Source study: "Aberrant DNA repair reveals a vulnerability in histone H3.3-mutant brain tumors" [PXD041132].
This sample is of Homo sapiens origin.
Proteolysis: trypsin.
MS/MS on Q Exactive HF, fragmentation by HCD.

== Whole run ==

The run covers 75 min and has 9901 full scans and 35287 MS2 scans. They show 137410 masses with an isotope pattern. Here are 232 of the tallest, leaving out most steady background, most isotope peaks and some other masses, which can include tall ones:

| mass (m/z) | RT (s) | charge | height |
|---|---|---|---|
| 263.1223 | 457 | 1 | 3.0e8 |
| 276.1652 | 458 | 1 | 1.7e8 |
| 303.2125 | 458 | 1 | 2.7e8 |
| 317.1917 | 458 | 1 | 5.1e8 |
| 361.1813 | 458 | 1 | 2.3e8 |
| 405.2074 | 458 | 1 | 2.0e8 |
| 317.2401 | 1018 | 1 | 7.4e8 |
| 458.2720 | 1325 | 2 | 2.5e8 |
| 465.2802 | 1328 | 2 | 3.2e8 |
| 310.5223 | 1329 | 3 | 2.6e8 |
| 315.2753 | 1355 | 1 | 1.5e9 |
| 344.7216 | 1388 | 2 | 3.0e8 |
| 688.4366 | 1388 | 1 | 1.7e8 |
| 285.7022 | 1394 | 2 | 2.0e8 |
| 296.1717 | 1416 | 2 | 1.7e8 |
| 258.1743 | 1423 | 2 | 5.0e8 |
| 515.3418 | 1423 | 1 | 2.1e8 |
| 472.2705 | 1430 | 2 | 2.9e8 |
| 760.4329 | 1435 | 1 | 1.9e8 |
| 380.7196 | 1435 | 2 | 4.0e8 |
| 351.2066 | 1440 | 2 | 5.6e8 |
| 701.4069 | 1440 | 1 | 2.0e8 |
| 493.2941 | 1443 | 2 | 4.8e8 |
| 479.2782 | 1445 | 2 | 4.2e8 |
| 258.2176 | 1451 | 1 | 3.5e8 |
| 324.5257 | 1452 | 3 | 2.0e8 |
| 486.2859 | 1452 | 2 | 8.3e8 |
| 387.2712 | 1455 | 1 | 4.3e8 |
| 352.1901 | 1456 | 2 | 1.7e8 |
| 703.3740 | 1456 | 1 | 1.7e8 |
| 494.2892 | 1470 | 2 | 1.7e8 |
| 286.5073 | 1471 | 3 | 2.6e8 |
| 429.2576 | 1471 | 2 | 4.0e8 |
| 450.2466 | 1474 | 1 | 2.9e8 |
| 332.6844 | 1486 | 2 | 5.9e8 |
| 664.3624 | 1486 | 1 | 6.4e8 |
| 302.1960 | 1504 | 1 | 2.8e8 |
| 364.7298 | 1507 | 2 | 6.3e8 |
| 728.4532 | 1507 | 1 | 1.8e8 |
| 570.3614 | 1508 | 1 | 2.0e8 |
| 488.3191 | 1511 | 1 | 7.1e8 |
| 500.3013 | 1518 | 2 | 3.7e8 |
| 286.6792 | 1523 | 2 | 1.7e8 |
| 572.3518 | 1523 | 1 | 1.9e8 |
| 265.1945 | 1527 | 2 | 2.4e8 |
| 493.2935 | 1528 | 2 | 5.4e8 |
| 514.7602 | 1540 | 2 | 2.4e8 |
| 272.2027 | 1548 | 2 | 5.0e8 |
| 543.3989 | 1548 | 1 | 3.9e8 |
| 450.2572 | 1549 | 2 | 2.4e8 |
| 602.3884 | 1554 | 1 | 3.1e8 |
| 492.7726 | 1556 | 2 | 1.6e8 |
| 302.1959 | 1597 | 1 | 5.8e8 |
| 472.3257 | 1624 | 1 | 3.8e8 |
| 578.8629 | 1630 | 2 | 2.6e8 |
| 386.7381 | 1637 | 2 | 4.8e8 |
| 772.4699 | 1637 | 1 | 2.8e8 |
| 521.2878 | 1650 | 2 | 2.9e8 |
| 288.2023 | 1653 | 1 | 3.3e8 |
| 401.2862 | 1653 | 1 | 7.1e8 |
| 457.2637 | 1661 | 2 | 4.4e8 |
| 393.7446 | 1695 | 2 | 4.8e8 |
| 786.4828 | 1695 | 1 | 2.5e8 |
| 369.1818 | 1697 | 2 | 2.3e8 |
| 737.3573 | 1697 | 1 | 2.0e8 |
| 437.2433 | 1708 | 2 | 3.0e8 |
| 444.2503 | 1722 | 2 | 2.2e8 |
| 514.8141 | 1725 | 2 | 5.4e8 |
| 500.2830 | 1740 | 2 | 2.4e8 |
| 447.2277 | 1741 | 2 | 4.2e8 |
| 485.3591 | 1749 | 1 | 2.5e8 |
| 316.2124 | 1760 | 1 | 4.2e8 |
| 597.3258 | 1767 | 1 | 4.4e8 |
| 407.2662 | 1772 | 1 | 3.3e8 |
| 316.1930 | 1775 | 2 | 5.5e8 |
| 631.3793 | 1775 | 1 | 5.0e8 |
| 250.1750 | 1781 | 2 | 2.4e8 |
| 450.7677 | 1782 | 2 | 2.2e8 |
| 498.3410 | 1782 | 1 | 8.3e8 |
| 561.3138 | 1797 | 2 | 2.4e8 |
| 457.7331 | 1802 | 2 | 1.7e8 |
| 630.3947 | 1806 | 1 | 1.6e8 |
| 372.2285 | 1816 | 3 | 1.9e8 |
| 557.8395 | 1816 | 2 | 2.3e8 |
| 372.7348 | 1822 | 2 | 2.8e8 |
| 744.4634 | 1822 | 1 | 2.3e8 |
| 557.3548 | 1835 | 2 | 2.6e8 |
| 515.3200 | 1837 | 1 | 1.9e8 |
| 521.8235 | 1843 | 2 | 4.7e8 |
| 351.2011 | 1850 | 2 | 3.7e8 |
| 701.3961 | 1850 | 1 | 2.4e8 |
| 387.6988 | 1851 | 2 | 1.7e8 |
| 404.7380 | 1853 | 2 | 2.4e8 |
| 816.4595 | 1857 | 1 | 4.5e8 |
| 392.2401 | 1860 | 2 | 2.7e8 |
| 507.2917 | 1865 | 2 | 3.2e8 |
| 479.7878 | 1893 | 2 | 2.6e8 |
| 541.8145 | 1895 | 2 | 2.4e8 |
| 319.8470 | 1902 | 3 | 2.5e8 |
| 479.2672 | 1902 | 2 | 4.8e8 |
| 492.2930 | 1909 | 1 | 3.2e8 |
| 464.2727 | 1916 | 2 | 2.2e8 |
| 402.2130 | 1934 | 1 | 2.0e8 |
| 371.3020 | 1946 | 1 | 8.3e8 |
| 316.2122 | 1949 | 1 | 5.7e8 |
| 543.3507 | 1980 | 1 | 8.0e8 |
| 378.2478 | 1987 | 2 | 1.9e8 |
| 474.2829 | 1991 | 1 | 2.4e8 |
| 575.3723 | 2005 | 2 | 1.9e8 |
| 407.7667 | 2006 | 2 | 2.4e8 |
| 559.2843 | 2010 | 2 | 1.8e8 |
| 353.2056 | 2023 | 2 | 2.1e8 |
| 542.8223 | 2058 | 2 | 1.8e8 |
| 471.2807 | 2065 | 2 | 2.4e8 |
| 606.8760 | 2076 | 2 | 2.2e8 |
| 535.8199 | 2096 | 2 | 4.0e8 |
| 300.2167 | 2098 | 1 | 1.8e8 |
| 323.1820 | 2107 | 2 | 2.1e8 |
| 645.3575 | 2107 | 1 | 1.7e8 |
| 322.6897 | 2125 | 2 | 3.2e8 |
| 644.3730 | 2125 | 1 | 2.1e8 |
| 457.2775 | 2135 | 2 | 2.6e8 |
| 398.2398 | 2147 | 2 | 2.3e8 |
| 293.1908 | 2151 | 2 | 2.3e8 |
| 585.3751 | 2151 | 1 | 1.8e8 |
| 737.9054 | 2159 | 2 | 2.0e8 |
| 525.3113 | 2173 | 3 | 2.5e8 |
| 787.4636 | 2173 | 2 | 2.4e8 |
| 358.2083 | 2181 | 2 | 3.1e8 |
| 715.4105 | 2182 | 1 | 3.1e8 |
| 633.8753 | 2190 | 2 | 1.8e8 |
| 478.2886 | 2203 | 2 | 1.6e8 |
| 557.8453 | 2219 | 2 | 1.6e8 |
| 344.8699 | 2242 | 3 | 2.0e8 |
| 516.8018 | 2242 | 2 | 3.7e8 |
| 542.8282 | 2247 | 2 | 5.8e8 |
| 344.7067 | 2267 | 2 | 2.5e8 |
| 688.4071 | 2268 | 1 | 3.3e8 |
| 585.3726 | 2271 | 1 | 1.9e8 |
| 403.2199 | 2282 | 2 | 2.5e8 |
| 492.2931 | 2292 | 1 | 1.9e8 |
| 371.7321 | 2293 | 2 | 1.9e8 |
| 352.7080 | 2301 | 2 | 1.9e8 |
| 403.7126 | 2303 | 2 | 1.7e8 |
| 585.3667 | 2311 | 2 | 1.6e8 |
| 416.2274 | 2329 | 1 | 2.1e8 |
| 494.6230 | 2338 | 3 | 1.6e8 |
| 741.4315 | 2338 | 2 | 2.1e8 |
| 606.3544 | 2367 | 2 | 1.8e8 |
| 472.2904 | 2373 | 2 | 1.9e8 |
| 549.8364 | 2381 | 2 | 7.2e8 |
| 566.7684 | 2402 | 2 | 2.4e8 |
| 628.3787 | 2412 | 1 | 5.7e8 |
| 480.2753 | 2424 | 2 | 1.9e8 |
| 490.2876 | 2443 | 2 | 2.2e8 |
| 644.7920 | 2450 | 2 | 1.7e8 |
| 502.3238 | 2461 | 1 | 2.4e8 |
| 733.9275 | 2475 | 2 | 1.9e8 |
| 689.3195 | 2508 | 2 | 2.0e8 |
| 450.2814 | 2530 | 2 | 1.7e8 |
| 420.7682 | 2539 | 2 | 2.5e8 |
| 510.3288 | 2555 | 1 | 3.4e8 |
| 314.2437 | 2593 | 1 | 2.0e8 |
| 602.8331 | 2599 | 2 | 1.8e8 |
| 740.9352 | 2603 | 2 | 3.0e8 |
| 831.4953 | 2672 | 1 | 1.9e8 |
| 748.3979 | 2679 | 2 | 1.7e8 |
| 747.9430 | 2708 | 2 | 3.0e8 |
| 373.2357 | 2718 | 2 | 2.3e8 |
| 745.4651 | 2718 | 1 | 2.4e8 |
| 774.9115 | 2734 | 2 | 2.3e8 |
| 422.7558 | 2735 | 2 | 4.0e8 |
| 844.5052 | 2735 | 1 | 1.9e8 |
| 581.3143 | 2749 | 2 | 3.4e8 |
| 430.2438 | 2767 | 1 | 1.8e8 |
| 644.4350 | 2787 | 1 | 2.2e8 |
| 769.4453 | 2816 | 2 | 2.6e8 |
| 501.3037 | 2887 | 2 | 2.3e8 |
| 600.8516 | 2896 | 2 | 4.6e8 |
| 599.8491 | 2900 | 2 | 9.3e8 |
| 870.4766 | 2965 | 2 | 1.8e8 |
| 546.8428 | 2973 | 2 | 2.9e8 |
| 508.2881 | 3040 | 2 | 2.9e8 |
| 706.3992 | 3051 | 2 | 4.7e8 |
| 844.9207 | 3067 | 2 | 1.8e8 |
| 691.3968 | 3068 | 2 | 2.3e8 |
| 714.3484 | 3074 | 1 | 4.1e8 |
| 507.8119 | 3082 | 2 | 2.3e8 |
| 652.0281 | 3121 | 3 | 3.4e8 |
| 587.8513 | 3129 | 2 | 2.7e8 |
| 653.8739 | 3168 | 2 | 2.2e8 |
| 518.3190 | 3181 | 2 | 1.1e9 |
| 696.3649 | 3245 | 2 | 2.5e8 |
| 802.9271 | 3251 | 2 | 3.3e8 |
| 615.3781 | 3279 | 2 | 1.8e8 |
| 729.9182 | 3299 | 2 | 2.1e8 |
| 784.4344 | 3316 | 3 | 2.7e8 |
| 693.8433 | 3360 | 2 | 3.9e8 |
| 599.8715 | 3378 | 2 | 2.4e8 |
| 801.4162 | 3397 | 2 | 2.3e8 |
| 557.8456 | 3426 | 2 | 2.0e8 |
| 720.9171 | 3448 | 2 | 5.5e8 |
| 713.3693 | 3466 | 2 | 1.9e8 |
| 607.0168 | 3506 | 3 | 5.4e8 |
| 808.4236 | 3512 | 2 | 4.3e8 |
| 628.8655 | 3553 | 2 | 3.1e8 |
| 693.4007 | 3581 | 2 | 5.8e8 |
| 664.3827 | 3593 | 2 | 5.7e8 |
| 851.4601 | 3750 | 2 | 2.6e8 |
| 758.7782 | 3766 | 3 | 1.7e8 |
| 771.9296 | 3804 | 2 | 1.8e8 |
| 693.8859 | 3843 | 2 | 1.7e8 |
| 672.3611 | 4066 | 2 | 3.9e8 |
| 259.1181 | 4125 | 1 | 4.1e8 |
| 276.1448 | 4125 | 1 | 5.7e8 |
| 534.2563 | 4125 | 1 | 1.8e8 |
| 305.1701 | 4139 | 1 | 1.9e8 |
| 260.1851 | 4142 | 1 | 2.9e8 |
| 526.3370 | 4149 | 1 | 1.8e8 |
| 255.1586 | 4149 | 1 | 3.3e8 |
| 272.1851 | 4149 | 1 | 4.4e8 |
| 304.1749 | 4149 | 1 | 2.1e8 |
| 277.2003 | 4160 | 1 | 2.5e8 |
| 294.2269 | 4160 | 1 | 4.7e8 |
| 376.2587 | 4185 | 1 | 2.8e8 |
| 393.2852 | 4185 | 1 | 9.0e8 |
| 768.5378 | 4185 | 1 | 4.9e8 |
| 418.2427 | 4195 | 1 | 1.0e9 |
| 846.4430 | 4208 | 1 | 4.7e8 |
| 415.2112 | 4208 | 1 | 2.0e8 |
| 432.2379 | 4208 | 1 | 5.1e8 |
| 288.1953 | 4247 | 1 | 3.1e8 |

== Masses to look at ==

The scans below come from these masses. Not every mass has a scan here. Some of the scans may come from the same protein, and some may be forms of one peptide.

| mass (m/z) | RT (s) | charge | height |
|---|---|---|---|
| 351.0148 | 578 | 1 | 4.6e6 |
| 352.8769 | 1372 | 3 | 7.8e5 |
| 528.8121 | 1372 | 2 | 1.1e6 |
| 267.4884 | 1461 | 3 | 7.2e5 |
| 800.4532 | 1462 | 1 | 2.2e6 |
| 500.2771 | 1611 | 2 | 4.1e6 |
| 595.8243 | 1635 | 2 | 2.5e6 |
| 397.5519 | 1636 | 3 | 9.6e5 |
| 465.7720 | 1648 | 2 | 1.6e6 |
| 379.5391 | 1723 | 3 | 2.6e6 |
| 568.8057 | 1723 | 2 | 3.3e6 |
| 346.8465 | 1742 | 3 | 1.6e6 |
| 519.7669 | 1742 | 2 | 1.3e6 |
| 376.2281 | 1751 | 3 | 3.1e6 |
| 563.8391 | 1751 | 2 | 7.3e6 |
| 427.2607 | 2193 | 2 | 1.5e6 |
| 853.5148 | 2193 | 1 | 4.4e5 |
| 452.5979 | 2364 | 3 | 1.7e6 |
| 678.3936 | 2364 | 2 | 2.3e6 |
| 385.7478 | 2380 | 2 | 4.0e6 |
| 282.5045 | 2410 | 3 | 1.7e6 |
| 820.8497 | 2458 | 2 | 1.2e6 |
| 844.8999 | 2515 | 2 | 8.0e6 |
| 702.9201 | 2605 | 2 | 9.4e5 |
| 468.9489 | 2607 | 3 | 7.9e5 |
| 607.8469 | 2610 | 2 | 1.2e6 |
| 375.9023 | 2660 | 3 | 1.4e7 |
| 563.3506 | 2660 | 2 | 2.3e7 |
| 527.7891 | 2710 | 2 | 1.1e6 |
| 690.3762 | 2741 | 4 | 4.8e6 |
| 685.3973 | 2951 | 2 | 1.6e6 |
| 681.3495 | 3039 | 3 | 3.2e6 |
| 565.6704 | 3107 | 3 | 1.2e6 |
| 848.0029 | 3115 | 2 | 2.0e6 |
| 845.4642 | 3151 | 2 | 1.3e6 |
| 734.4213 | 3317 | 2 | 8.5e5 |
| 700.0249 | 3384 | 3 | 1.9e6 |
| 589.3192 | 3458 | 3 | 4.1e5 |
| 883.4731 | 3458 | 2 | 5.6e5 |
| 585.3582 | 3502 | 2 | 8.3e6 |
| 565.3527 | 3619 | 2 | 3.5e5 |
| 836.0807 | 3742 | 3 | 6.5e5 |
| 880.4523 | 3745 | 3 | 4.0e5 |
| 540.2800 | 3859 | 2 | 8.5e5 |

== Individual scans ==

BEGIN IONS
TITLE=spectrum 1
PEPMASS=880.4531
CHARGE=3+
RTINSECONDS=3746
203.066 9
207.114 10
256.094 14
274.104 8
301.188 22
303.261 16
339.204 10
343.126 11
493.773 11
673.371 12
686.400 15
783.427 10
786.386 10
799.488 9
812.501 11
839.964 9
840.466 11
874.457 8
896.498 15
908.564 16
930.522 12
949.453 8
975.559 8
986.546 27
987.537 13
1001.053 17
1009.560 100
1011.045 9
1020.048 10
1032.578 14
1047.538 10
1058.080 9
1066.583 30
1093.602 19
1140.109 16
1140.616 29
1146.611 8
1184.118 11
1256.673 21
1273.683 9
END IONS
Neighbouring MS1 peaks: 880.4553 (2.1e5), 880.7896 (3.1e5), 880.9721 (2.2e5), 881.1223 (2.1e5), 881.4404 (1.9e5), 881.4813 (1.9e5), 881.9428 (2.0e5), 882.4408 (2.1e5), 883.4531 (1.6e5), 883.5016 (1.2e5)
Possible identities:
1. DSASFNPELLTHILDGSPEK[+56.0262]TRR | long shot, 35%
Source protein: Peroxisomal acyl-coenzyme A oxidase 1 (ACOX1, Q15067), if the peptide is right
Assignments: y8 986.546, y8++ 493.773, y13++ 783.427, y14++ 839.964, y15++ 896.498, y17++ 1009.560, y18++ 1066.583, y19++ 1140.109, b2 203.066, b3 274.104, y17-NH3++ 1001.053, y18-NH3++ 1058.080, b3-H2O 256.094, b4-H2O 343.126, p-H2O+++ 874.457, y14++ isotope 840.466, y19++ isotope 1140.616

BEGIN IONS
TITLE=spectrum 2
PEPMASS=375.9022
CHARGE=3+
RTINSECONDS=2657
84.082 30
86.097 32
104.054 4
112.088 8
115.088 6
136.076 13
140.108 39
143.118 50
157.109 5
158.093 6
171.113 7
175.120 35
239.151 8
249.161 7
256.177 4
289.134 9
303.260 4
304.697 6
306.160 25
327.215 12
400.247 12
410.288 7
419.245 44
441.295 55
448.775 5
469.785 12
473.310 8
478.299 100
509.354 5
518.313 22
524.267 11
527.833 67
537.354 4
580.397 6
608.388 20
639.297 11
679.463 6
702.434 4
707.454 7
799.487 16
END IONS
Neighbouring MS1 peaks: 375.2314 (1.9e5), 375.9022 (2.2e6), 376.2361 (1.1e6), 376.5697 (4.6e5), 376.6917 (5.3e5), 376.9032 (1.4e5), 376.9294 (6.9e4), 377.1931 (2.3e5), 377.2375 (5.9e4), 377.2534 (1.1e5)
Possible identities:
1. AVRPK[+56.0262]VLMR | very likely, 90%
Source protein: Large ribosomal subunit protein eL34 (RPL34, P49207)
Assignments: y1 175.120, y2 306.160, y3 419.245, y4 518.313, y5 702.434, y6 799.487, y6++ 400.247, y7++ 478.299, y8++ 527.833, b2 171.113, b3 327.215, b5 608.388, b5++ 304.697, b6 707.454, y1-H2O 157.109, y1-NH3 158.093, y2-NH3 289.134, y7-NH3++ 469.785, a2 143.118, a5 580.397, a6 679.463, internal VR 256.177, internal VRPK[+56.0262] 537.354, Imm-L/I 86.097, Imm-M 104.054, Imm-R-NH3 112.088

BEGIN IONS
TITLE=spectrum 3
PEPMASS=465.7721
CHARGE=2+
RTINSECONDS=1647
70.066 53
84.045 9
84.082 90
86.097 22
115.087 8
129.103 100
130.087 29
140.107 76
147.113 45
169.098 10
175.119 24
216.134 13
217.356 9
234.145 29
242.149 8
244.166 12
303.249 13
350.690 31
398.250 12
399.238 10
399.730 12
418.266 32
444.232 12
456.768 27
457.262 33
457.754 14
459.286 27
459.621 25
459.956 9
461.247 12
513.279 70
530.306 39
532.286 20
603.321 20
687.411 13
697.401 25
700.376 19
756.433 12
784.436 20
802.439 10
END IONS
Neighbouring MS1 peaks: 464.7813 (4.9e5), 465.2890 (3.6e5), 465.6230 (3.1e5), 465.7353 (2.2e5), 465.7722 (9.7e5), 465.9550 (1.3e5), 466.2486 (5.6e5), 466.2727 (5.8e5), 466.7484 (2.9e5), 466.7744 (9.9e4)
Possible identities:
1. RQLDK[+56.0262]SK | very likely, 90%
Source protein: 26S proteasome regulatory subunit 10B (PSMC6, P62333)
Assignments: y1 147.113, y2 234.145, y3 418.266, b3 398.250, b4 513.279, b5 697.401, b6 784.436, y1-H2O 129.103, y1-NH3 130.087, y2-H2O 216.134, y6-H2O 756.433, p-H2O++ 456.768, p-NH3++ 457.262, Imm-Q-NH3 84.045, Imm-K-NH3 84.082, Imm-L/I 86.097

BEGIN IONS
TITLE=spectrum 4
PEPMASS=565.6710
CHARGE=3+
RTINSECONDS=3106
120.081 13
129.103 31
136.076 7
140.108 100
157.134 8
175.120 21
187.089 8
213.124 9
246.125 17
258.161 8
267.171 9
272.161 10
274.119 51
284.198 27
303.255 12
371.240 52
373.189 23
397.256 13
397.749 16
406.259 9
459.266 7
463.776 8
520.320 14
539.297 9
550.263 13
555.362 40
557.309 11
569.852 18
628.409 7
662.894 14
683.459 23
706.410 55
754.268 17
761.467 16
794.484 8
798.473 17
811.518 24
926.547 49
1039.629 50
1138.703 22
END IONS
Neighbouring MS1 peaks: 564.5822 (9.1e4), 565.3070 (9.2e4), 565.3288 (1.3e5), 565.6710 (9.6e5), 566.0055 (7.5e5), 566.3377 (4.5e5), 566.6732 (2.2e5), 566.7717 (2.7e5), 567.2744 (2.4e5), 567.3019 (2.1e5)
Possible identities:
1. VK[+56.0262]SWVIDQKK[+56.0262]PVR | very likely, 85%
Source protein: Obg-like ATPase 1 (OLA1, Q9NTK5)
Assignments: y1 175.120, y3 371.240, y4 555.362, y5 683.459, y6 811.518, y6++ 406.259, y7 926.547, y7++ 463.776, y8 1039.629, y8++ 520.320, y9 1138.703, y9++ 569.852, y11++ 706.410, y12++ 798.473, b2 284.198, b4 557.309, b10++ 662.894, y6-NH3 794.484, y6-NH3++ 397.749, b2-NH3 267.171, b4-H2O 539.297, internal SW-CO 246.125, internal K[+56.0262]S 272.161, internal SW 274.119, internal SWV 373.189

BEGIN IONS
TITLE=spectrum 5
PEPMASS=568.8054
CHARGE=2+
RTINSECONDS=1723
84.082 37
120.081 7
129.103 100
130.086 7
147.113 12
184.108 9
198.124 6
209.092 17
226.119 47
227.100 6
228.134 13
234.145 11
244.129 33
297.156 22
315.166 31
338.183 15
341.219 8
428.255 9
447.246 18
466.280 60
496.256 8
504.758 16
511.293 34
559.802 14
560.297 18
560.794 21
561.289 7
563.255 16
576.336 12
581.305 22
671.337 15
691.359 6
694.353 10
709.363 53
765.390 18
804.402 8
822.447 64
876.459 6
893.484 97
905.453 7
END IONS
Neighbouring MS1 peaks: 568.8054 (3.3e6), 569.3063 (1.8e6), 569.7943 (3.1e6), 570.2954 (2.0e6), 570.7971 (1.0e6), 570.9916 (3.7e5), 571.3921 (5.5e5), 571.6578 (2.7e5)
Possible identities:
1. DKALQDYRK | near certain, 99%
Source protein: 26S proteasome regulatory subunit 10B (PSMC6, P62333)
Assignments: y1 147.113, y3 466.280, y4 581.305, y5 709.363, y6 822.447, y7 893.484, y7++ 447.246, y8++ 511.293, b2 244.129, b3 315.166, b4 428.255, b6 671.337, y1-H2O 129.103, y1-NH3 130.086, y5-H2O 691.359, y7-NH3 876.459, b2-H2O 226.119, b2-NH3 227.100, b3-H2O 297.156, p-H2O++ 559.802, p-NH3++ 560.297, internal QDYR 563.255, Imm-K-NH3 84.082, p-NH3++ isotope 560.794

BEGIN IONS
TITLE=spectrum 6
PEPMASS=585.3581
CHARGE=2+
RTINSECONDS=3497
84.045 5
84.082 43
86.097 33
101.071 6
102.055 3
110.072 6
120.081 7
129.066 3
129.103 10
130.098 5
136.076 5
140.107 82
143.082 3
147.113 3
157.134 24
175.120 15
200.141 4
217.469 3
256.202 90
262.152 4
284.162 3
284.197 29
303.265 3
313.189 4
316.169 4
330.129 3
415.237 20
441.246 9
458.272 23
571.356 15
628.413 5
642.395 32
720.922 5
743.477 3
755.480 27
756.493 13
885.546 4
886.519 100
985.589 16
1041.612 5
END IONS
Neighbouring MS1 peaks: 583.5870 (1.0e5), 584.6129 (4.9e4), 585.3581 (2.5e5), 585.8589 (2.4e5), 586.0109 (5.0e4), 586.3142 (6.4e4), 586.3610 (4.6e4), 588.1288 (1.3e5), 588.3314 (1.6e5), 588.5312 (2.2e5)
Possible identities:
1. K[+56.0262]VMLALPSVR | very likely, 90%
Source protein: Protein phosphatase 1 regulatory subunit 7 (PPP1R7, Q15435)
Assignments: y1 175.120, y4 458.272, y5 571.356, y6 642.395, y7 755.480, y8 886.519, y9 985.589, b2 284.197, b3 415.237, y4-NH3 441.246, y6-NH3++ 313.189, a1 157.134, a2 256.202, internal PSV 284.162, internal MLA 316.169, Imm-L/I 86.097

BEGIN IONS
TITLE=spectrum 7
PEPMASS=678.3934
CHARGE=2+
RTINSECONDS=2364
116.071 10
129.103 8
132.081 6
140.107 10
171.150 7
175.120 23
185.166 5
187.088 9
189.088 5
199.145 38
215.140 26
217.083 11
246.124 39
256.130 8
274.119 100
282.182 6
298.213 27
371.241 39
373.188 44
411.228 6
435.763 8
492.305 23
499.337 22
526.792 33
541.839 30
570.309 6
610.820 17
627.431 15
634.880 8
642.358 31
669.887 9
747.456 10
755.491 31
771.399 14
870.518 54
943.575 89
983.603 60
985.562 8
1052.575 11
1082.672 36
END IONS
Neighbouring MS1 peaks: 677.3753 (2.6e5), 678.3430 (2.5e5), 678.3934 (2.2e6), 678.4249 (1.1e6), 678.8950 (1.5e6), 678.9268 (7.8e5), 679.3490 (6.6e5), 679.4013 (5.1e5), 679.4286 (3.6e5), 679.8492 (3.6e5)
Possible identities:
1. SWVIDQKKPVR | near certain, 99%
Source protein: Obg-like ATPase 1 (OLA1, Q9NTK5)
Assignments: y1 175.120, y3 371.241, y4 499.337, y5 627.431, y6 755.491, y7 870.518, y7++ 435.763, y8 983.603, y8++ 492.305, y9 1082.672, y9++ 541.839, y10++ 634.880, b2 274.119, b3 373.188, a2 246.124, p-NH3++ 669.887

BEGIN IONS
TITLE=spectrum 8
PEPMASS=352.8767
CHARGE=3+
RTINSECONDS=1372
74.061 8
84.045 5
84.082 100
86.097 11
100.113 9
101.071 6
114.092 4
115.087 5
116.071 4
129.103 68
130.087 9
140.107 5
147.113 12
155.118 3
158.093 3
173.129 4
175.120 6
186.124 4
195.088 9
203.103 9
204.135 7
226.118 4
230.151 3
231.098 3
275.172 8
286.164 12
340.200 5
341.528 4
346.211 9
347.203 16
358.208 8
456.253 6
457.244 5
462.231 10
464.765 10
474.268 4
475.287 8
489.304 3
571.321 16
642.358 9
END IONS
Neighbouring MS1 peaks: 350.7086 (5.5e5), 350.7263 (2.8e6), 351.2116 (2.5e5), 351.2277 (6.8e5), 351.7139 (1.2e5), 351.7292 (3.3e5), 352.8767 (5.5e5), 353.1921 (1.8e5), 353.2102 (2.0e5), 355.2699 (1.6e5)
Possible identities:
1. KGTKAPQAAGK | near certain, 99%
Source protein: Obg-like ATPase 1 (OLA1, Q9NTK5)
Assignments: y1 147.113, y1++ 74.061, y2 204.135, y3 275.172, y4 346.211, y5 474.268, y6 571.321, y6++ 286.164, y7 642.358, y10++ 464.765, b2 186.124, y1-H2O 129.103, y1-NH3 130.087, y5-NH3 457.244, y10-NH3++ 456.253, p-NH3+++ 347.203, internal GTKA 358.208, Imm-Q-NH3 84.045, Imm-K-NH3 84.082, Imm-Q 101.071

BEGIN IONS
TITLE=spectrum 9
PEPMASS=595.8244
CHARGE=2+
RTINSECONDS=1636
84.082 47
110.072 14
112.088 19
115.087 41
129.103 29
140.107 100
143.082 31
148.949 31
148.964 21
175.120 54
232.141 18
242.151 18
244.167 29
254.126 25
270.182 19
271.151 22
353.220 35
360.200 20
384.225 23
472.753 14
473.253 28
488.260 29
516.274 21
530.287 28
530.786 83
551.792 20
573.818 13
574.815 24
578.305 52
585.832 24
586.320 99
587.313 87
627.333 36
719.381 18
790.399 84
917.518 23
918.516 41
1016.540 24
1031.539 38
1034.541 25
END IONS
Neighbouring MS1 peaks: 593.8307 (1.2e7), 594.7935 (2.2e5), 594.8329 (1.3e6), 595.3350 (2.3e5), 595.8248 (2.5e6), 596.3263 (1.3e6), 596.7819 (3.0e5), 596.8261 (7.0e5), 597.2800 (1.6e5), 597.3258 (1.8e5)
Possible identities:
1. AAGK[+56.0262]YRQQGR | very likely, 90%
Source protein: Obg-like ATPase 1 (OLA1, Q9NTK5)
Assignments: y1 175.120, y2 232.141, y3 360.200, y4 488.260, b2 143.082, b4 384.225, b9 1016.540, y5-NH3 627.333, y6-NH3 790.399, y8-NH3 1031.539, y8-NH3++ 516.274, y9-NH3++ 551.792, a2 115.087, p-NH3++ 587.313, Imm-R-NH3 112.088

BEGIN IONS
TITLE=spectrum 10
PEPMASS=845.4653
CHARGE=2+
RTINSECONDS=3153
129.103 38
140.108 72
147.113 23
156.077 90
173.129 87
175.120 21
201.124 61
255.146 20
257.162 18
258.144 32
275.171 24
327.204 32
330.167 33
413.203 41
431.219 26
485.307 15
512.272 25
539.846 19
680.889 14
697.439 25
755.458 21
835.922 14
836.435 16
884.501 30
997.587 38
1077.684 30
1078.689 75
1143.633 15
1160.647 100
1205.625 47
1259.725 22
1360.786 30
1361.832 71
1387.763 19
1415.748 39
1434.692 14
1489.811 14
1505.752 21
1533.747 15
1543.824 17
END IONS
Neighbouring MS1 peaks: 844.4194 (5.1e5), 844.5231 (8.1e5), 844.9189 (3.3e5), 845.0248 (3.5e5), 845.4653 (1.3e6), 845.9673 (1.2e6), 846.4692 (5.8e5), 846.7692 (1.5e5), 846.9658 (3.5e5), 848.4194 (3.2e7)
Possible identities:
1. SLETVYLERNPLQK | near certain, 99%
Source protein: Protein phosphatase 1 regulatory subunit 7 (PPP1R7, Q15435)
Assignments: y1 147.113, y2 275.171, y4 485.307, y6 755.458, y7 884.501, y8 997.587, y9 1160.647, y10 1259.725, y11 1360.786, y11++ 680.889, y12 1489.811, b2 201.124, b3 330.167, b4 431.219, b10 1205.625, b12 1415.748, b13 1543.824, y1-H2O 129.103, y2-H2O 257.162, y2-NH3 258.144, y9-NH3 1143.633, b4-H2O 413.203, b5-H2O 512.272, a2 173.129, a12 1387.763

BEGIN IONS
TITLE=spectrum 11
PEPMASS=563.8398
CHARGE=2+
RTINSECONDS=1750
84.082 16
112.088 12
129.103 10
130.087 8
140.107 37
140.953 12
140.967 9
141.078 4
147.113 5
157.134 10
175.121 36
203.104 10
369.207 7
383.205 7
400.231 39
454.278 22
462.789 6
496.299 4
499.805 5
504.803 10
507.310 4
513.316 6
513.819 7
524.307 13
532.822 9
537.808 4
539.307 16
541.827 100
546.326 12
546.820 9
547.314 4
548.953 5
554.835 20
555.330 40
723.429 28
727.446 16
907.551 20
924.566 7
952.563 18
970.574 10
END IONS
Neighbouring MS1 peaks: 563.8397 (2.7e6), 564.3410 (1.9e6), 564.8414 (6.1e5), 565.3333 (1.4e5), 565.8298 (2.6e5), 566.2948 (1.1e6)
Possible identities:
1. TTK[+56.0262]K[+56.0262]RPQR | very likely, 90%
Source protein: Myosin regulatory light chain 12B (MYL12B, O14950) (or a close relative)
Assignments: y1 175.121, y3 400.231, y6 924.566, y6++ 462.789, y7++ 513.316, b2 203.104, b5 727.446, b7 952.563, y3-NH3 383.205, y4-NH3 539.307, y5-NH3 723.429, y6-NH3 907.551, y6-NH3++ 454.278, y7-NH3++ 504.803, b3-H2O 369.207, p-H2O++ 554.835, p-NH3++ 555.330, Imm-R-NH3 112.088, y7++ isotope 513.819

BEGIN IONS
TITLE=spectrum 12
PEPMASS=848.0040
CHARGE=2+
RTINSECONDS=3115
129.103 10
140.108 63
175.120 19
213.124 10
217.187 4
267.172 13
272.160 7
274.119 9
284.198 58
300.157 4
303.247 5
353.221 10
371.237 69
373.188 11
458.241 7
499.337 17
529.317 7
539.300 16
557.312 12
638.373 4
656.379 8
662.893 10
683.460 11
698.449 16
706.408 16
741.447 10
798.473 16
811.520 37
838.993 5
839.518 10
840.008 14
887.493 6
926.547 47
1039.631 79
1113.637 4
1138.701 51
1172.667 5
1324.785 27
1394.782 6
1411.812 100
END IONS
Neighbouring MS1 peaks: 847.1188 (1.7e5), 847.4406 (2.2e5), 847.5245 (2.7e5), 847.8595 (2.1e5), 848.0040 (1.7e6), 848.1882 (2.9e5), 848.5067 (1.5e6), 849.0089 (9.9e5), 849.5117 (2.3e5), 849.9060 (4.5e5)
The same neutral mass as scan 4, in a different charge state and at about the same time. A modification may sit on another residue here, which would move the fragments between the two sites. The peaks in common include that scan's y1, y5, y6, y7, y8, y9, y11++ and y12++.
Possible identities:
1. VK[+56.0262]SWVIDQK[+56.0262]KPVR | very likely, 90%
Source protein: Obg-like ATPase 1 (OLA1, Q9NTK5)
Assignments: y1 175.120, y4 499.337, y5 683.460, y6 811.520, y7 926.547, y8 1039.631, y9 1138.701, y11 1411.812, y11++ 706.408, y12++ 798.473, b2 284.198, b4 557.312, b5 656.379, b10++ 662.893, y11-NH3 1394.782, b2-NH3 267.172, b3-H2O 353.221, b4-H2O 539.300, b5-H2O 638.373, a4 529.317, p-H2O++ 838.993, internal K[+56.0262]S 272.160, internal SW 274.119, internal SWV 373.188, internal K[+56.0262]SW 458.241

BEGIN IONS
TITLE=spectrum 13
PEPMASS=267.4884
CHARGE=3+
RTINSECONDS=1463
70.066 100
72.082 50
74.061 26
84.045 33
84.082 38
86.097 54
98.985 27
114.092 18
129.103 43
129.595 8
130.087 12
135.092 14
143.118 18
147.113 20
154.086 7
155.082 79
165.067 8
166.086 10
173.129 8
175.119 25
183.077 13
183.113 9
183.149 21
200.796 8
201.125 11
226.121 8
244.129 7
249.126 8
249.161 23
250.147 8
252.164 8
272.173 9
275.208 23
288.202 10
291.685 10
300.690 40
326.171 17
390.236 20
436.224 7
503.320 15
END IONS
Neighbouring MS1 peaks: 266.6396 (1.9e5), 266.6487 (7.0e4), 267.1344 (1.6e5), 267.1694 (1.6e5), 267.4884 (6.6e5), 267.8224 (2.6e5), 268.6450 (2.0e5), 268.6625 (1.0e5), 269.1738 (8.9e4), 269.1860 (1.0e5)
Possible identities:
1. EAPIDKK | near certain, 99%
Source protein: Myosin regulatory light chain 12B (MYL12B, O14950) (or a close relative)
Assignments: y1 147.113, y1++ 74.061, y2 275.208, y3 390.236, y4 503.320, y4++ 252.164, y5++ 300.690, y5+++ 200.796, y1-H2O 129.103, y1-NH3 130.087, y2-NH3++ 129.595, y5-H2O++ 291.685, b2-H2O 183.077, internal DK 244.129, internal PID 326.171, Imm-P 70.066, Imm-E-H2O 84.045, Imm-K-NH3 84.082, Imm-L/I 86.097

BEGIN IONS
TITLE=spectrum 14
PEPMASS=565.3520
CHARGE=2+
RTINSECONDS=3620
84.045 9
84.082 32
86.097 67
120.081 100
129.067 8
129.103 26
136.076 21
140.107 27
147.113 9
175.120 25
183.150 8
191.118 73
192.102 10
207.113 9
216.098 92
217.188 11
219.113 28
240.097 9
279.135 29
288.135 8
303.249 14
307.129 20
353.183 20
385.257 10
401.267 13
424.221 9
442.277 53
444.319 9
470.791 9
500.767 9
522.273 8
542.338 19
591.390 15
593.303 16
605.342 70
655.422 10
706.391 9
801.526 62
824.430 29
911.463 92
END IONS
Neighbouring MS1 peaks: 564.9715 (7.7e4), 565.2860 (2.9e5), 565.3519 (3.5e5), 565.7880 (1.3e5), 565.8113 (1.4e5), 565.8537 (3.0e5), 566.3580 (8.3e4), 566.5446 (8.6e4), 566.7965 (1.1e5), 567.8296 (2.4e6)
Possible identities:
1. TNLPIFK[+56.0262]LK | very likely, 90%
Source protein: Sorting nexin-3 (SNX3, O60493) (or a close relative)
Assignments: y1 147.113, y3 444.319, y4 591.390, y6 801.526, y6++ 401.267, b2 216.098, y1-H2O 129.103, internal PIFK[+56.0262] 542.338, internal PIFK[+56.0262]L 655.422, Imm-K-NH3 84.082, Imm-L/I 86.097, Imm-F 120.081

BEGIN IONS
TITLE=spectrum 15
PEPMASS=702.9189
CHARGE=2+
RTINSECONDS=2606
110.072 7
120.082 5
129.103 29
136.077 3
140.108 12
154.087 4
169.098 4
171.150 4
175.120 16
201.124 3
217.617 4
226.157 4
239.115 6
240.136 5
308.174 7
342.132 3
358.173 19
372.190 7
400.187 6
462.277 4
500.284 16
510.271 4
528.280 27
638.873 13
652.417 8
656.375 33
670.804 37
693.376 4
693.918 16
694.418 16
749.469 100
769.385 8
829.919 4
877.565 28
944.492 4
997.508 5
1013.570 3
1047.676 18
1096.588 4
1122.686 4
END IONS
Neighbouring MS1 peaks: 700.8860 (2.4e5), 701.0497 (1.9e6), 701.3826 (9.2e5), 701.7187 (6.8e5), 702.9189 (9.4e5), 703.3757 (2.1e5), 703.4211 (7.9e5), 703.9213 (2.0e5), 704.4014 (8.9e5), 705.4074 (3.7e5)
Possible identities:
1. KGGDGIKPPPIIGR | very likely, 90%
Source protein: Obg-like ATPase 1 (OLA1, Q9NTK5)
Assignments: y1 175.120, y6 652.417, y7 749.469, y8 877.565, y10 1047.676, y13++ 638.873, b4 358.173, b6 528.280, b7 656.375, b2-NH3 169.098, b6-H2O 510.271, a6 500.284, p-H2O++ 693.918, internal KP 226.157, p-H2O++ isotope 694.418

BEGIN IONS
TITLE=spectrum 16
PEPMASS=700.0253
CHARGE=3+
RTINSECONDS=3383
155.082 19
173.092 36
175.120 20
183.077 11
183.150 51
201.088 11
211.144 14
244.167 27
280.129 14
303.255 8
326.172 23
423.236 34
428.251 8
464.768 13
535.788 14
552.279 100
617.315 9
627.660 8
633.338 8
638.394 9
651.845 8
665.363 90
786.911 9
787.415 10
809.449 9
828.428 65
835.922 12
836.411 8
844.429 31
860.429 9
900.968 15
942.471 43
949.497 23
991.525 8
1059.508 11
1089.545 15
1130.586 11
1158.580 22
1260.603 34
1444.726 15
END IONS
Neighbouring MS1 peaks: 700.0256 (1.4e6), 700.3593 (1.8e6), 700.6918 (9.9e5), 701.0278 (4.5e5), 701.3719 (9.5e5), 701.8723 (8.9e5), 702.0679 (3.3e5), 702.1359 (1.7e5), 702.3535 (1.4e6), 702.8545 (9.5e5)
Relative to scan 13, the neutral mass is about 1297.61 Da heavier. Shifted by that mass, divided by the ion's charge: that scan's y1 to 1444.726 (y11 here), y4++ to 900.968 (y14++ here), y5++ to 949.497 (y15++ here), y5+++ to 633.338 (y15+++ here).
Possible identities:
1. EAPIDKK[+56.0262]GNFNYIEFTR | likely, 75%
2. EAPIDK[+56.0262]KGNFNYIEFTR | long shot, 10%
These differ only in where the modification sits.
Source protein: Myosin regulatory light chain 12B (MYL12B, O14950) (or a close relative)
Assignments for the leading candidate: y1 175.120, y3 423.236, y4 552.279, y5 665.363, y6 828.428, y7 942.471, y8 1089.545, y10 1260.603, y11 1444.726, y12++ 786.911, y13++ 844.429, y14++ 900.968, y15++ 949.497, y15+++ 633.338, b2 201.088, y13-NH3++ 835.922, b2-H2O 183.077, b3-H2O 280.129, b9-H2O 991.525, a2 173.092, internal PI-CO 183.150, internal PI 211.144, internal PID 326.172, internal DKK[+56.0262] 428.251, internal PIDKK[+56.0262] 638.394, y12++ isotope 787.415

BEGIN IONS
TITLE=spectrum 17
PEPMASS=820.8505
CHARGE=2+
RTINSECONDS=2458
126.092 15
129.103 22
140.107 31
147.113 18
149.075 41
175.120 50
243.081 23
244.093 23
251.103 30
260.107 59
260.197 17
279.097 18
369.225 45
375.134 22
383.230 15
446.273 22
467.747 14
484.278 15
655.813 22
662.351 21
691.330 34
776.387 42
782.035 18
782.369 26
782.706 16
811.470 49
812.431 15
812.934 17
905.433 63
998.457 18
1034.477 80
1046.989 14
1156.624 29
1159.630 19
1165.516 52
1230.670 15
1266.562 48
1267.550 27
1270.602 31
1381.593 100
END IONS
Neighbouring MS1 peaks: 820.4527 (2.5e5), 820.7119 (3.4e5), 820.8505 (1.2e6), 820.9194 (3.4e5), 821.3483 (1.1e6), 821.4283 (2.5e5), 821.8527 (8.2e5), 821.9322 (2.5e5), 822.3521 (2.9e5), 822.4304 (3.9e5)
Possible identities:
1. MQDTMEENSESALR | near certain, 99%
Source protein: Tyrosine-protein phosphatase non-receptor type 2 (PTPN2, P17706)
Assignments: y1 175.120, y4 446.273, y6 662.351, y7 776.387, y8 905.433, y9 1034.477, y10 1165.516, y11 1266.562, y12 1381.593, b2 260.107, b3 375.134, b2-NH3 243.081, internal QD 244.093

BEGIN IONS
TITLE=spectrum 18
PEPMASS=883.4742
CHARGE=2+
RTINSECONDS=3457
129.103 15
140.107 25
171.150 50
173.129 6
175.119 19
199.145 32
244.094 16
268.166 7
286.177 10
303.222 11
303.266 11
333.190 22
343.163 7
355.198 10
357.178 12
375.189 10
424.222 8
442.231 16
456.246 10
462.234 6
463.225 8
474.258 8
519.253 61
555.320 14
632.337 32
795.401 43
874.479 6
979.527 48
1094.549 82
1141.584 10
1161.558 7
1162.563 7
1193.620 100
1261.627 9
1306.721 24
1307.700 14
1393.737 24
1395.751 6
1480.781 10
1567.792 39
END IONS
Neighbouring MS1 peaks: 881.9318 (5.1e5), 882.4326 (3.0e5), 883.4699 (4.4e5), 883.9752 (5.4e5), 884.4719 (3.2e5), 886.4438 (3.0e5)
Possible identities:
1. VVSSSIVDK[+56.0262]YIGESAR | very likely, 90%
Source protein: 26S proteasome regulatory subunit 10B (PSMC6, P62333)
Assignments: y1 175.119, y3 333.190, y4 462.234, y5 519.253, y6 632.337, y7 795.401, y8 979.527, y9 1094.549, y10 1193.620, y12 1393.737, y13 1480.781, y14 1567.792, b2 199.145, b3 286.177, b3-H2O 268.166, b4-H2O 355.198, b5-H2O 442.231, b6-H2O 555.320, a2 171.150, internal SSSI 375.189

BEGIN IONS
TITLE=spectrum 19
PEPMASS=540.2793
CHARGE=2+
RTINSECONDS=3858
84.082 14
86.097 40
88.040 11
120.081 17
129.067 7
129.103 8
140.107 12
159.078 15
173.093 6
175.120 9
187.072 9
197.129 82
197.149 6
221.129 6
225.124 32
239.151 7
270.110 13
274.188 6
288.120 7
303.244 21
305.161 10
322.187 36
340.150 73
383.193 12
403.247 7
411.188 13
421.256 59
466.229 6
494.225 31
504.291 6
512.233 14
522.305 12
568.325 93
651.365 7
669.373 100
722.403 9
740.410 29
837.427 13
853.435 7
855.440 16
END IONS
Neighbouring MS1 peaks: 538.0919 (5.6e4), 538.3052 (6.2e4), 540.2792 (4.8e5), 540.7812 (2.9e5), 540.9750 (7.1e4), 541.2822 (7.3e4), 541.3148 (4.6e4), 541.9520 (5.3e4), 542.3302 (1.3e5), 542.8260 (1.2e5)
Possible identities:
1. [-17.0265]-QIDATFVRF | near certain, 99%
Source protein: Protein phosphatase 1 regulatory subunit 7 (PPP1R7, Q15435)
Assignments: y2 322.187, y3 421.256, y4 568.325, y5 669.373, y6 740.410, y7 855.440, b2 225.124, b3 340.150, b4 411.188, b5 512.233, y2-NH3 305.161, y3-H2O 403.247, y5-H2O 651.365, y6-H2O 722.403, y7-H2O 837.427, b5-H2O 494.225, a2 197.129, a4 383.193, internal DA-CO 159.078, internal AT 173.093, internal DA 187.072, internal DAT-H2O 270.110, internal DAT 288.120, internal TFVR 504.291, Imm-L/I 86.097, Imm-D 88.040, Imm-F 120.081

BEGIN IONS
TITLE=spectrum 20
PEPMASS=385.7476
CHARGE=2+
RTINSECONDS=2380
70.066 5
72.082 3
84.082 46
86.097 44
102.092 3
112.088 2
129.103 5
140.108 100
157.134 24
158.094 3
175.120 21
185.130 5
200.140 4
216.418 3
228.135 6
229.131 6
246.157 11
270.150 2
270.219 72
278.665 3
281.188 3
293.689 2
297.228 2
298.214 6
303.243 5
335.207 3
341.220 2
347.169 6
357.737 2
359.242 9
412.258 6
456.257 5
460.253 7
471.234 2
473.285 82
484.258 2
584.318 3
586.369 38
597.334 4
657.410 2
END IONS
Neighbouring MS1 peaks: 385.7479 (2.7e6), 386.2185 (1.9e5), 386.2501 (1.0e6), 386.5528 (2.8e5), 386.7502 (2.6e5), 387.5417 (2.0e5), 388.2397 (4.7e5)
Possible identities:
1. LAIGK[+56.0262]GR | toss-up, 60%
2. LIANAIR | long shot, 15%
More than one peptide fits the precursor and some of the fragments.
Source protein: Cytoplasmic tRNA 2-thiolation protein 1 (CTU1, Q7Z7A3), if the peptide is right
Assignments for the leading candidate: y1 175.120, y4 473.285, y5 586.369, y5++ 293.689, y6 657.410, b2 185.130, b3 298.214, y1-NH3 158.094, y4-NH3 456.257, a2 157.134, a3 270.219, internal IGK[+56.0262]G 412.258, Imm-L/I 86.097, Imm-R-NH3 112.088

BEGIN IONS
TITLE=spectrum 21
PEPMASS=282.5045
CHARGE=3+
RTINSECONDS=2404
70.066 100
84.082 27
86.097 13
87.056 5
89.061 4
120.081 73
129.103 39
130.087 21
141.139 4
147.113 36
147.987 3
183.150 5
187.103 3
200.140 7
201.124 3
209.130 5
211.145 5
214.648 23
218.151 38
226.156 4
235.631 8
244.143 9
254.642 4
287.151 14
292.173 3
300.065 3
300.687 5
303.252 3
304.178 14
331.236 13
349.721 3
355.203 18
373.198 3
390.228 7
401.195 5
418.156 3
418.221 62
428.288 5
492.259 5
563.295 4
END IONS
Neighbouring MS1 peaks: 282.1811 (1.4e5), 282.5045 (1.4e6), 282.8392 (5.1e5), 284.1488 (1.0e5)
Possible identities:
1. KKSHFAK | long shot, 30%
Source protein: Isoform 12 of Titin (TTN, Q8WZ42-12) (or a close relative), if the peptide is right
Assignments: y1 147.113, y2 218.151, b2++ 129.103, y1-NH3 130.087, y2-H2O 200.140, y2-NH3 201.124, Imm-K-NH3 84.082, Imm-F 120.081

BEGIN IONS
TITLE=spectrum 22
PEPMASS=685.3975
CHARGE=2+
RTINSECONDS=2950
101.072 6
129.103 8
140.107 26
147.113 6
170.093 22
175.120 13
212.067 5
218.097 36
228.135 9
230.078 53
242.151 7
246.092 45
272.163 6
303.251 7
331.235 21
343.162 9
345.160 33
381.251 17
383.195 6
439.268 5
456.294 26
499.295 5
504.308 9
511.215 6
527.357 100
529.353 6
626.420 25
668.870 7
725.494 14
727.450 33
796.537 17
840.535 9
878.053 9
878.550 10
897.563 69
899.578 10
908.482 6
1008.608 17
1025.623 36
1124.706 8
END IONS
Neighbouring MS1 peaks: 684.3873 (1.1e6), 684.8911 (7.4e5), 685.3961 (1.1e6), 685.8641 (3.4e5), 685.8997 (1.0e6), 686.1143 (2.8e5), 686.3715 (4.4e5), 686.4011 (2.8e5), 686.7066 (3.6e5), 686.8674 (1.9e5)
Possible identities:
1. NMVQTAVVPVK[+56.0262]K | very likely, 90%
Source protein: Nuclear inhibitor of protein phosphatase 1 (PPP1R8, Q12972)
Assignments: y1 147.113, y2 331.235, y4 527.357, y5 626.420, y6 725.494, y7 796.537, y10 1124.706, b2 246.092, b3 345.160, y1-H2O 129.103, y9-NH3 1008.608, a2 218.097, internal VQ 228.135, internal TAV 272.163, internal PVK[+56.0262] 381.251, Imm-Q 101.072

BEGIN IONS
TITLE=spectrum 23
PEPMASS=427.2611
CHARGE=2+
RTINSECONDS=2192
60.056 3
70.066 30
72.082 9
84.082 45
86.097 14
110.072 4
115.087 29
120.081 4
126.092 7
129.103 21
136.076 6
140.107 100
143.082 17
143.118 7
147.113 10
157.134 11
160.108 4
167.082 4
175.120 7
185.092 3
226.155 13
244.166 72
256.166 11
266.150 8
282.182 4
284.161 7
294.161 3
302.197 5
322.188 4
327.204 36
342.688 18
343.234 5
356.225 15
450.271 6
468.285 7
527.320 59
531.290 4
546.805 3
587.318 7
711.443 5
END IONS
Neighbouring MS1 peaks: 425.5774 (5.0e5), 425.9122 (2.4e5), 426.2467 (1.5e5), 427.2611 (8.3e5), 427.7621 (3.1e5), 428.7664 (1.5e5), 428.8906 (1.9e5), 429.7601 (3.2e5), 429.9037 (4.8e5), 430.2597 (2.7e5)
Possible identities:
1. KVPSTPPK | very likely, 85%
Source protein: Isoform 12 of Titin (TTN, Q8WZ42-12)
Assignments: y1 147.113, y2 244.166, y1-H2O 129.103, y2-H2O 226.155, Imm-P 70.066, Imm-V 72.082, Imm-K-NH3 84.082

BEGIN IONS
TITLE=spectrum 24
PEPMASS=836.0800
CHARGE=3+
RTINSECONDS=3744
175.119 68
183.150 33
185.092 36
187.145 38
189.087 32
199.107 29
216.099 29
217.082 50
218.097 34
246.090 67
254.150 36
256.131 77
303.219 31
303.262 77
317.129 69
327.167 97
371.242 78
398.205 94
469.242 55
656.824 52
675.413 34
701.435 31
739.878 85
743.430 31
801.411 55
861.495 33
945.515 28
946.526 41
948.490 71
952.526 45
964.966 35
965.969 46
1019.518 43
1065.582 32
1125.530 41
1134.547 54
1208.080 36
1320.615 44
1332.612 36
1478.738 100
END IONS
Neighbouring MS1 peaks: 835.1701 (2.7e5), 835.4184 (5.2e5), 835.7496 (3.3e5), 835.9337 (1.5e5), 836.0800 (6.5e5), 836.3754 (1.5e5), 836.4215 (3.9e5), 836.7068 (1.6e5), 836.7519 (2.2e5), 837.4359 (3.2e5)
Possible identities:
1. NMAYYK[+56.0262]SLPGAEDYIKDLETK at M+1 | long shot, 35%
Source protein: Cartilage-associated protein (CRTAP, O75718), if the peptide is right
Assignments: y13 1478.738, y13++ 739.878, b2 246.090, b3 317.129, a2 218.097

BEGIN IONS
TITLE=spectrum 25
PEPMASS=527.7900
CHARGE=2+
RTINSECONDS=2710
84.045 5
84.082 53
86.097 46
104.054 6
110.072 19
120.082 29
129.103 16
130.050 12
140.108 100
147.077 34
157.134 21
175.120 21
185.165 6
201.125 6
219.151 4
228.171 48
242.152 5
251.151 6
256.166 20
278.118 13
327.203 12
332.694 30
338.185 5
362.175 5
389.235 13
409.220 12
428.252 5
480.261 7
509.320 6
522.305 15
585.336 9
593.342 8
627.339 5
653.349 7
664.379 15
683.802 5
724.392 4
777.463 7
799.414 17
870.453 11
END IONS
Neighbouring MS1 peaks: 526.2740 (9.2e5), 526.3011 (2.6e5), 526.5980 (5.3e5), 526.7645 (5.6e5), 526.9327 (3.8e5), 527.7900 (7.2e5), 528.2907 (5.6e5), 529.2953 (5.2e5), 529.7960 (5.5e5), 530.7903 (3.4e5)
Possible identities:
1. K[+56.0262]AATVHLMQ | likely, 70%
2. [+56.0262]-KAATVHLMQ | long shot, 15%
These differ only in where the modification sits.
Source protein: Tetratricopeptide repeat protein 38 (TTC38, Q5R3I4)
Assignments for the leading candidate: y1 147.077, y2 278.118, y7 799.414, y8 870.453, b2 256.166, b3 327.203, b4 428.252, b6 664.379, b6++ 332.694, b7 777.463, b7++ 389.235, y1-NH3 130.050, a1 157.134, a2 228.171, internal TV 201.125, internal HL 251.151, internal TVH 338.185, internal ATVH 409.220, Imm-Q-NH3 84.045, Imm-L/I 86.097, Imm-M 104.054, Imm-H 110.072

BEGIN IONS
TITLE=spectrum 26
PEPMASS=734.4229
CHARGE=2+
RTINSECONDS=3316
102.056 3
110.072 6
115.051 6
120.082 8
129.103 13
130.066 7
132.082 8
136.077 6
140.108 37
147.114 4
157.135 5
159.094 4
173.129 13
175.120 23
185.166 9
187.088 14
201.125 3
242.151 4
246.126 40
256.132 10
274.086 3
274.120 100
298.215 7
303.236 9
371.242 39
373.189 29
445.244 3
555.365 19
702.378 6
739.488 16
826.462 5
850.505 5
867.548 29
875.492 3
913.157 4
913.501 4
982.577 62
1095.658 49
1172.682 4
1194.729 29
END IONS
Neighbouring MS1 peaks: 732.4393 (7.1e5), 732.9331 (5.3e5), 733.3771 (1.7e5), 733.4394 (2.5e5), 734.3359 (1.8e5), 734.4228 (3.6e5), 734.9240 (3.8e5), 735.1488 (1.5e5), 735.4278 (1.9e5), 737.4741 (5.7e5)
Against scan 7, the neutral mass is about 112.06 Da heavier. The peaks in common include scan 7's b2, b3, y1 and y3. Shifted by that mass: that scan's y5 to 739.488, y6 to 867.548, y7 to 982.577, y8 to 1095.658, y9 to 1194.729.
Possible identities:
1. SWVIDQK[+56.0262]K[+56.0262]PVR | very likely, 90%
Source protein: Obg-like ATPase 1 (OLA1, Q9NTK5)
Assignments: y1 175.120, y3 371.242, y4 555.365, y5 739.488, y6 867.548, y7 982.577, y8 1095.658, y9 1194.729, b2 274.120, b3 373.189, a2 246.126, Imm-W 159.094

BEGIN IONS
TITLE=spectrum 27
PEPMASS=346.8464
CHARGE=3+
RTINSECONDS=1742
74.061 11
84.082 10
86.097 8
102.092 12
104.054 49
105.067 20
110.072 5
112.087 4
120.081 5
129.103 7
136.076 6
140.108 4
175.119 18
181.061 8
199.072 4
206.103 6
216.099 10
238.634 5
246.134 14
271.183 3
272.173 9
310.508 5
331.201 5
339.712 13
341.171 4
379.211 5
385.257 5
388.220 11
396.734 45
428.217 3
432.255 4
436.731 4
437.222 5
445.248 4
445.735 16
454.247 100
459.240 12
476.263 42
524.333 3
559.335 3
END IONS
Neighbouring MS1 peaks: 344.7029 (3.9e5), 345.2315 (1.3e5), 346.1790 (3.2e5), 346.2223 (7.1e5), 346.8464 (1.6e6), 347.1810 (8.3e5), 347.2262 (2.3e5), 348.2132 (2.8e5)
Possible identities:
1. MDNHRIPR | near certain, 99%
Source protein: Peroxisomal acyl-coenzyme A oxidase 1 (ACOX1, Q15067)
Assignments: y1 175.119, y2 272.173, y3 385.257, y4++ 271.183, y5++ 339.712, y6++ 396.734, y7++ 454.247, y4-NH3 524.333, y5-NH3++ 331.201, y6-NH3++ 388.220, y7-NH3++ 445.735, p-NH3+++ 341.171, Imm-L/I 86.097, Imm-M 104.054, Imm-H 110.072, Imm-R-NH3 112.087

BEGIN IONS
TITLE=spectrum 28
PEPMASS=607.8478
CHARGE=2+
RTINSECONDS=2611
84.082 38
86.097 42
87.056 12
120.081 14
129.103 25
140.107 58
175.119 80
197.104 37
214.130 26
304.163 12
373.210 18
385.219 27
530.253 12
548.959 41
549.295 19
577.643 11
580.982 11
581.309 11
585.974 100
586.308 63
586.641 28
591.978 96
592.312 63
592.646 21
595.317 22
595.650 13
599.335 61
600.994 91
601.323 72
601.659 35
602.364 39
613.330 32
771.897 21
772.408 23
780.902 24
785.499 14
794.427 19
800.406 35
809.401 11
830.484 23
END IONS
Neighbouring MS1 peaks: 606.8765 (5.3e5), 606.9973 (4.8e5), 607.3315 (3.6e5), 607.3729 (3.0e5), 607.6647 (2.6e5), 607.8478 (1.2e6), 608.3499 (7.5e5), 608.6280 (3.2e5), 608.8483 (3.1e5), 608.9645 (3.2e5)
Possible identities:
1. RLDLDAAK[+56.0262]TR | long shot, 30%
Source protein: Endophilin-B1 (SH3GLB1, Q9Y371), if the peptide is right
Assignments: y1 175.119, y5 602.364, y7 830.484, b3 385.219, b5 613.330, b5-H2O 595.317, p-NH3++ 599.335, Imm-L/I 86.097

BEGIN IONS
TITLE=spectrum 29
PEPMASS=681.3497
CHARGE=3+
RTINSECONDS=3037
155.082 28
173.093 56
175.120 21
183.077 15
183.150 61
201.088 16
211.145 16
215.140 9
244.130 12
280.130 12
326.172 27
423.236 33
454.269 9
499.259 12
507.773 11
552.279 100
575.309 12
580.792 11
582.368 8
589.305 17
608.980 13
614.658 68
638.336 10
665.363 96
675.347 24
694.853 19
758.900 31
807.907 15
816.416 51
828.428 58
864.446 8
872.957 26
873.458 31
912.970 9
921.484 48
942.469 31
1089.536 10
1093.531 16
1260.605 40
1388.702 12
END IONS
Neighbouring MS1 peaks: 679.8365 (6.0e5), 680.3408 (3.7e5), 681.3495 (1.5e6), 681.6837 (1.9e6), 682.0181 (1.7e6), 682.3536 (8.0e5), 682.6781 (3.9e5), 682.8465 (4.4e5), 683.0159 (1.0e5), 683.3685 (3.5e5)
Against scan 13, the neutral mass is about 1241.58 Da heavier. Moved by the same mass, divided by the ion's charge: that scan's y1 to 1388.702 (y11 here), y1++ to 694.853 (y11++ here), y4++ to 872.957 (y14++ here), y5++ to 921.484 (y15++ here), y5+++ to 614.658 (y15+++ here).
Possible identities:
1. EAPIDKKGNFNYIEFTR | near certain, 99%
Source protein: Myosin regulatory light chain 12B (MYL12B, O14950) (or a close relative)
Assignments: y1 175.120, y3 423.236, y4 552.279, y5 665.363, y6 828.428, y7 942.469, y8 1089.536, y10 1260.605, y11 1388.702, y11++ 694.853, y12++ 758.900, y13++ 816.416, y14++ 872.957, y15++ 921.484, y15+++ 614.658, y16+++ 638.336, b2 201.088, y13-NH3++ 807.907, y14-NH3++ 864.446, y15-NH3++ 912.970, b2-H2O 183.077, b3-H2O 280.130, a2 173.093, p-H2O+++ 675.347, internal PI-CO 183.150, internal PI 211.145, internal DK 244.130, internal PID 326.172, internal PIDK 454.269, y14++ isotope 873.458

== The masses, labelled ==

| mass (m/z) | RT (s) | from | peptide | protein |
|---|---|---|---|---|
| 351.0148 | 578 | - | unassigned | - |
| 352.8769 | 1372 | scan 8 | KGTKAPQAAGK | OLA1 |
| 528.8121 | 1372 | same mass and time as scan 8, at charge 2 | KGTKAPQAAGK | OLA1 |
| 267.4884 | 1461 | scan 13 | EAPIDKK | MYL12B (or a close relative) |
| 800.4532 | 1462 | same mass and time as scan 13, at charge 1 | EAPIDKK | MYL12B (or a close relative) |
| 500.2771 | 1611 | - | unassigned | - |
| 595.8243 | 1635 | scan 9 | AAGK[+56.0262]YRQQGR | OLA1 |
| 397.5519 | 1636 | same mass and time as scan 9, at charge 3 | AAGK[+56.0262]YRQQGR | OLA1 |
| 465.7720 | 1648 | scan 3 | RQLDK[+56.0262]SK | PSMC6 |
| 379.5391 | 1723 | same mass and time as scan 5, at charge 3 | DKALQDYRK | PSMC6 |
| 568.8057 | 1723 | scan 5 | DKALQDYRK | PSMC6 |
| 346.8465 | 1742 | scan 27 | MDNHRIPR | ACOX1 |
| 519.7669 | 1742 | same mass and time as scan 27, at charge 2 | MDNHRIPR | ACOX1 |
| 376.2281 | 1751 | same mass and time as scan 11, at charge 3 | TTK[+56.0262]K[+56.0262]RPQR | MYL12B (or a close relative) |
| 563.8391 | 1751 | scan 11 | TTK[+56.0262]K[+56.0262]RPQR | MYL12B (or a close relative) |
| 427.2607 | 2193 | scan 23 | KVPSTPPK | TTN |
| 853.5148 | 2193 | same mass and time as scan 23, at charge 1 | KVPSTPPK | TTN |
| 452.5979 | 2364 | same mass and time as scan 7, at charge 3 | SWVIDQKKPVR | OLA1 |
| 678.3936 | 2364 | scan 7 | SWVIDQKKPVR | OLA1 |
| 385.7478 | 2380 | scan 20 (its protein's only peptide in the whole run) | LAIGK[+56.0262]GR (uncertain) | CTU1, if the peptide is right (rests on one peptide) |
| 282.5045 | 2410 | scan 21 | KKSHFAK (only a guess) | TTN (or a close relative), if the peptide is right |
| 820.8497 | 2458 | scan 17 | MQDTMEENSESALR | PTPN2 |
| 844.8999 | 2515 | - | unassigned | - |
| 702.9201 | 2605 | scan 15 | KGGDGIKPPPIIGR | OLA1 |
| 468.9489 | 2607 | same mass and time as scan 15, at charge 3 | KGGDGIKPPPIIGR | OLA1 |
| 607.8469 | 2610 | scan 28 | RLDLDAAK[+56.0262]TR (only a guess) | SH3GLB1, if the peptide is right |
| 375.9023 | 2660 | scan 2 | AVRPK[+56.0262]VLMR | RPL34 |
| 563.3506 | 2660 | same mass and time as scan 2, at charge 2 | AVRPK[+56.0262]VLMR | RPL34 |
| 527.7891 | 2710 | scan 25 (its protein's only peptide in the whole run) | K[+56.0262]AATVHLMQ (site uncertain) | TTC38 (rests on one peptide) |
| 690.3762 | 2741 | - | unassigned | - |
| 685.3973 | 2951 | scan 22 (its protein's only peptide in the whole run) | NMVQTAVVPVK[+56.0262]K | PPP1R8 (rests on one peptide) |
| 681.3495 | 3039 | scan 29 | EAPIDKKGNFNYIEFTR | MYL12B (or a close relative) |
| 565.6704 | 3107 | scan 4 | VK[+56.0262]SWVIDQKK[+56.0262]PVR | OLA1 |
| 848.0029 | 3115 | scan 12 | VK[+56.0262]SWVIDQK[+56.0262]KPVR | OLA1 |
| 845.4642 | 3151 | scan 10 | SLETVYLERNPLQK | PPP1R7 |
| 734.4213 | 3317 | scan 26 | SWVIDQK[+56.0262]K[+56.0262]PVR | OLA1 |
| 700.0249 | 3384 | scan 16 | EAPIDKK[+56.0262]GNFNYIEFTR (site uncertain) | MYL12B (or a close relative) |
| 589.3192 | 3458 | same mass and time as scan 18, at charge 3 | VVSSSIVDK[+56.0262]YIGESAR | PSMC6 |
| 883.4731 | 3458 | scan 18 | VVSSSIVDK[+56.0262]YIGESAR | PSMC6 |
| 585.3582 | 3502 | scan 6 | K[+56.0262]VMLALPSVR | PPP1R7 |
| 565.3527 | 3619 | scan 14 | TNLPIFK[+56.0262]LK | SNX3 (or a close relative) |
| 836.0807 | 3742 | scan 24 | NMAYYK[+56.0262]SLPGAEDYIKDLETK at M+1 (only a guess) | CRTAP, if the peptide is right |
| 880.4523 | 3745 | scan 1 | DSASFNPELLTHILDGSPEK[+56.0262]TRR (only a guess) | ACOX1, if the peptide is right |
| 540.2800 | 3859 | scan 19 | [-17.0265]-QIDATFVRF | PPP1R7 |

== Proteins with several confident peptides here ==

- Scans 3, 5 and 18: 3 peptides of 26S proteasome regulatory subunit 10B (PSMC6, P62333). These scans cover residues 6-14, 85-91 and 198-213 of its 389 residues.
- Scans 4, 7, 8, 9, 12, 15 and 26: 5 peptides of Obg-like ATPase 1 (OLA1, Q9NTK5). These scans cover residues 5-18, 189-201, 323-333 and 364-373 of its 396 residues.
- Scans 6, 10 and 19: 3 peptides of Protein phosphatase 1 regulatory subunit 7 (PPP1R7, Q15435). These scans cover residues 322-335 and 342-360 of its 360 residues.
- Scans 11, 13, 16 and 29: 3 peptides of Myosin regulatory light chain 12B (MYL12B, O14950). These scans cover residues 10-17 and 145-161 of its 172 residues. Each could also come from a close relative.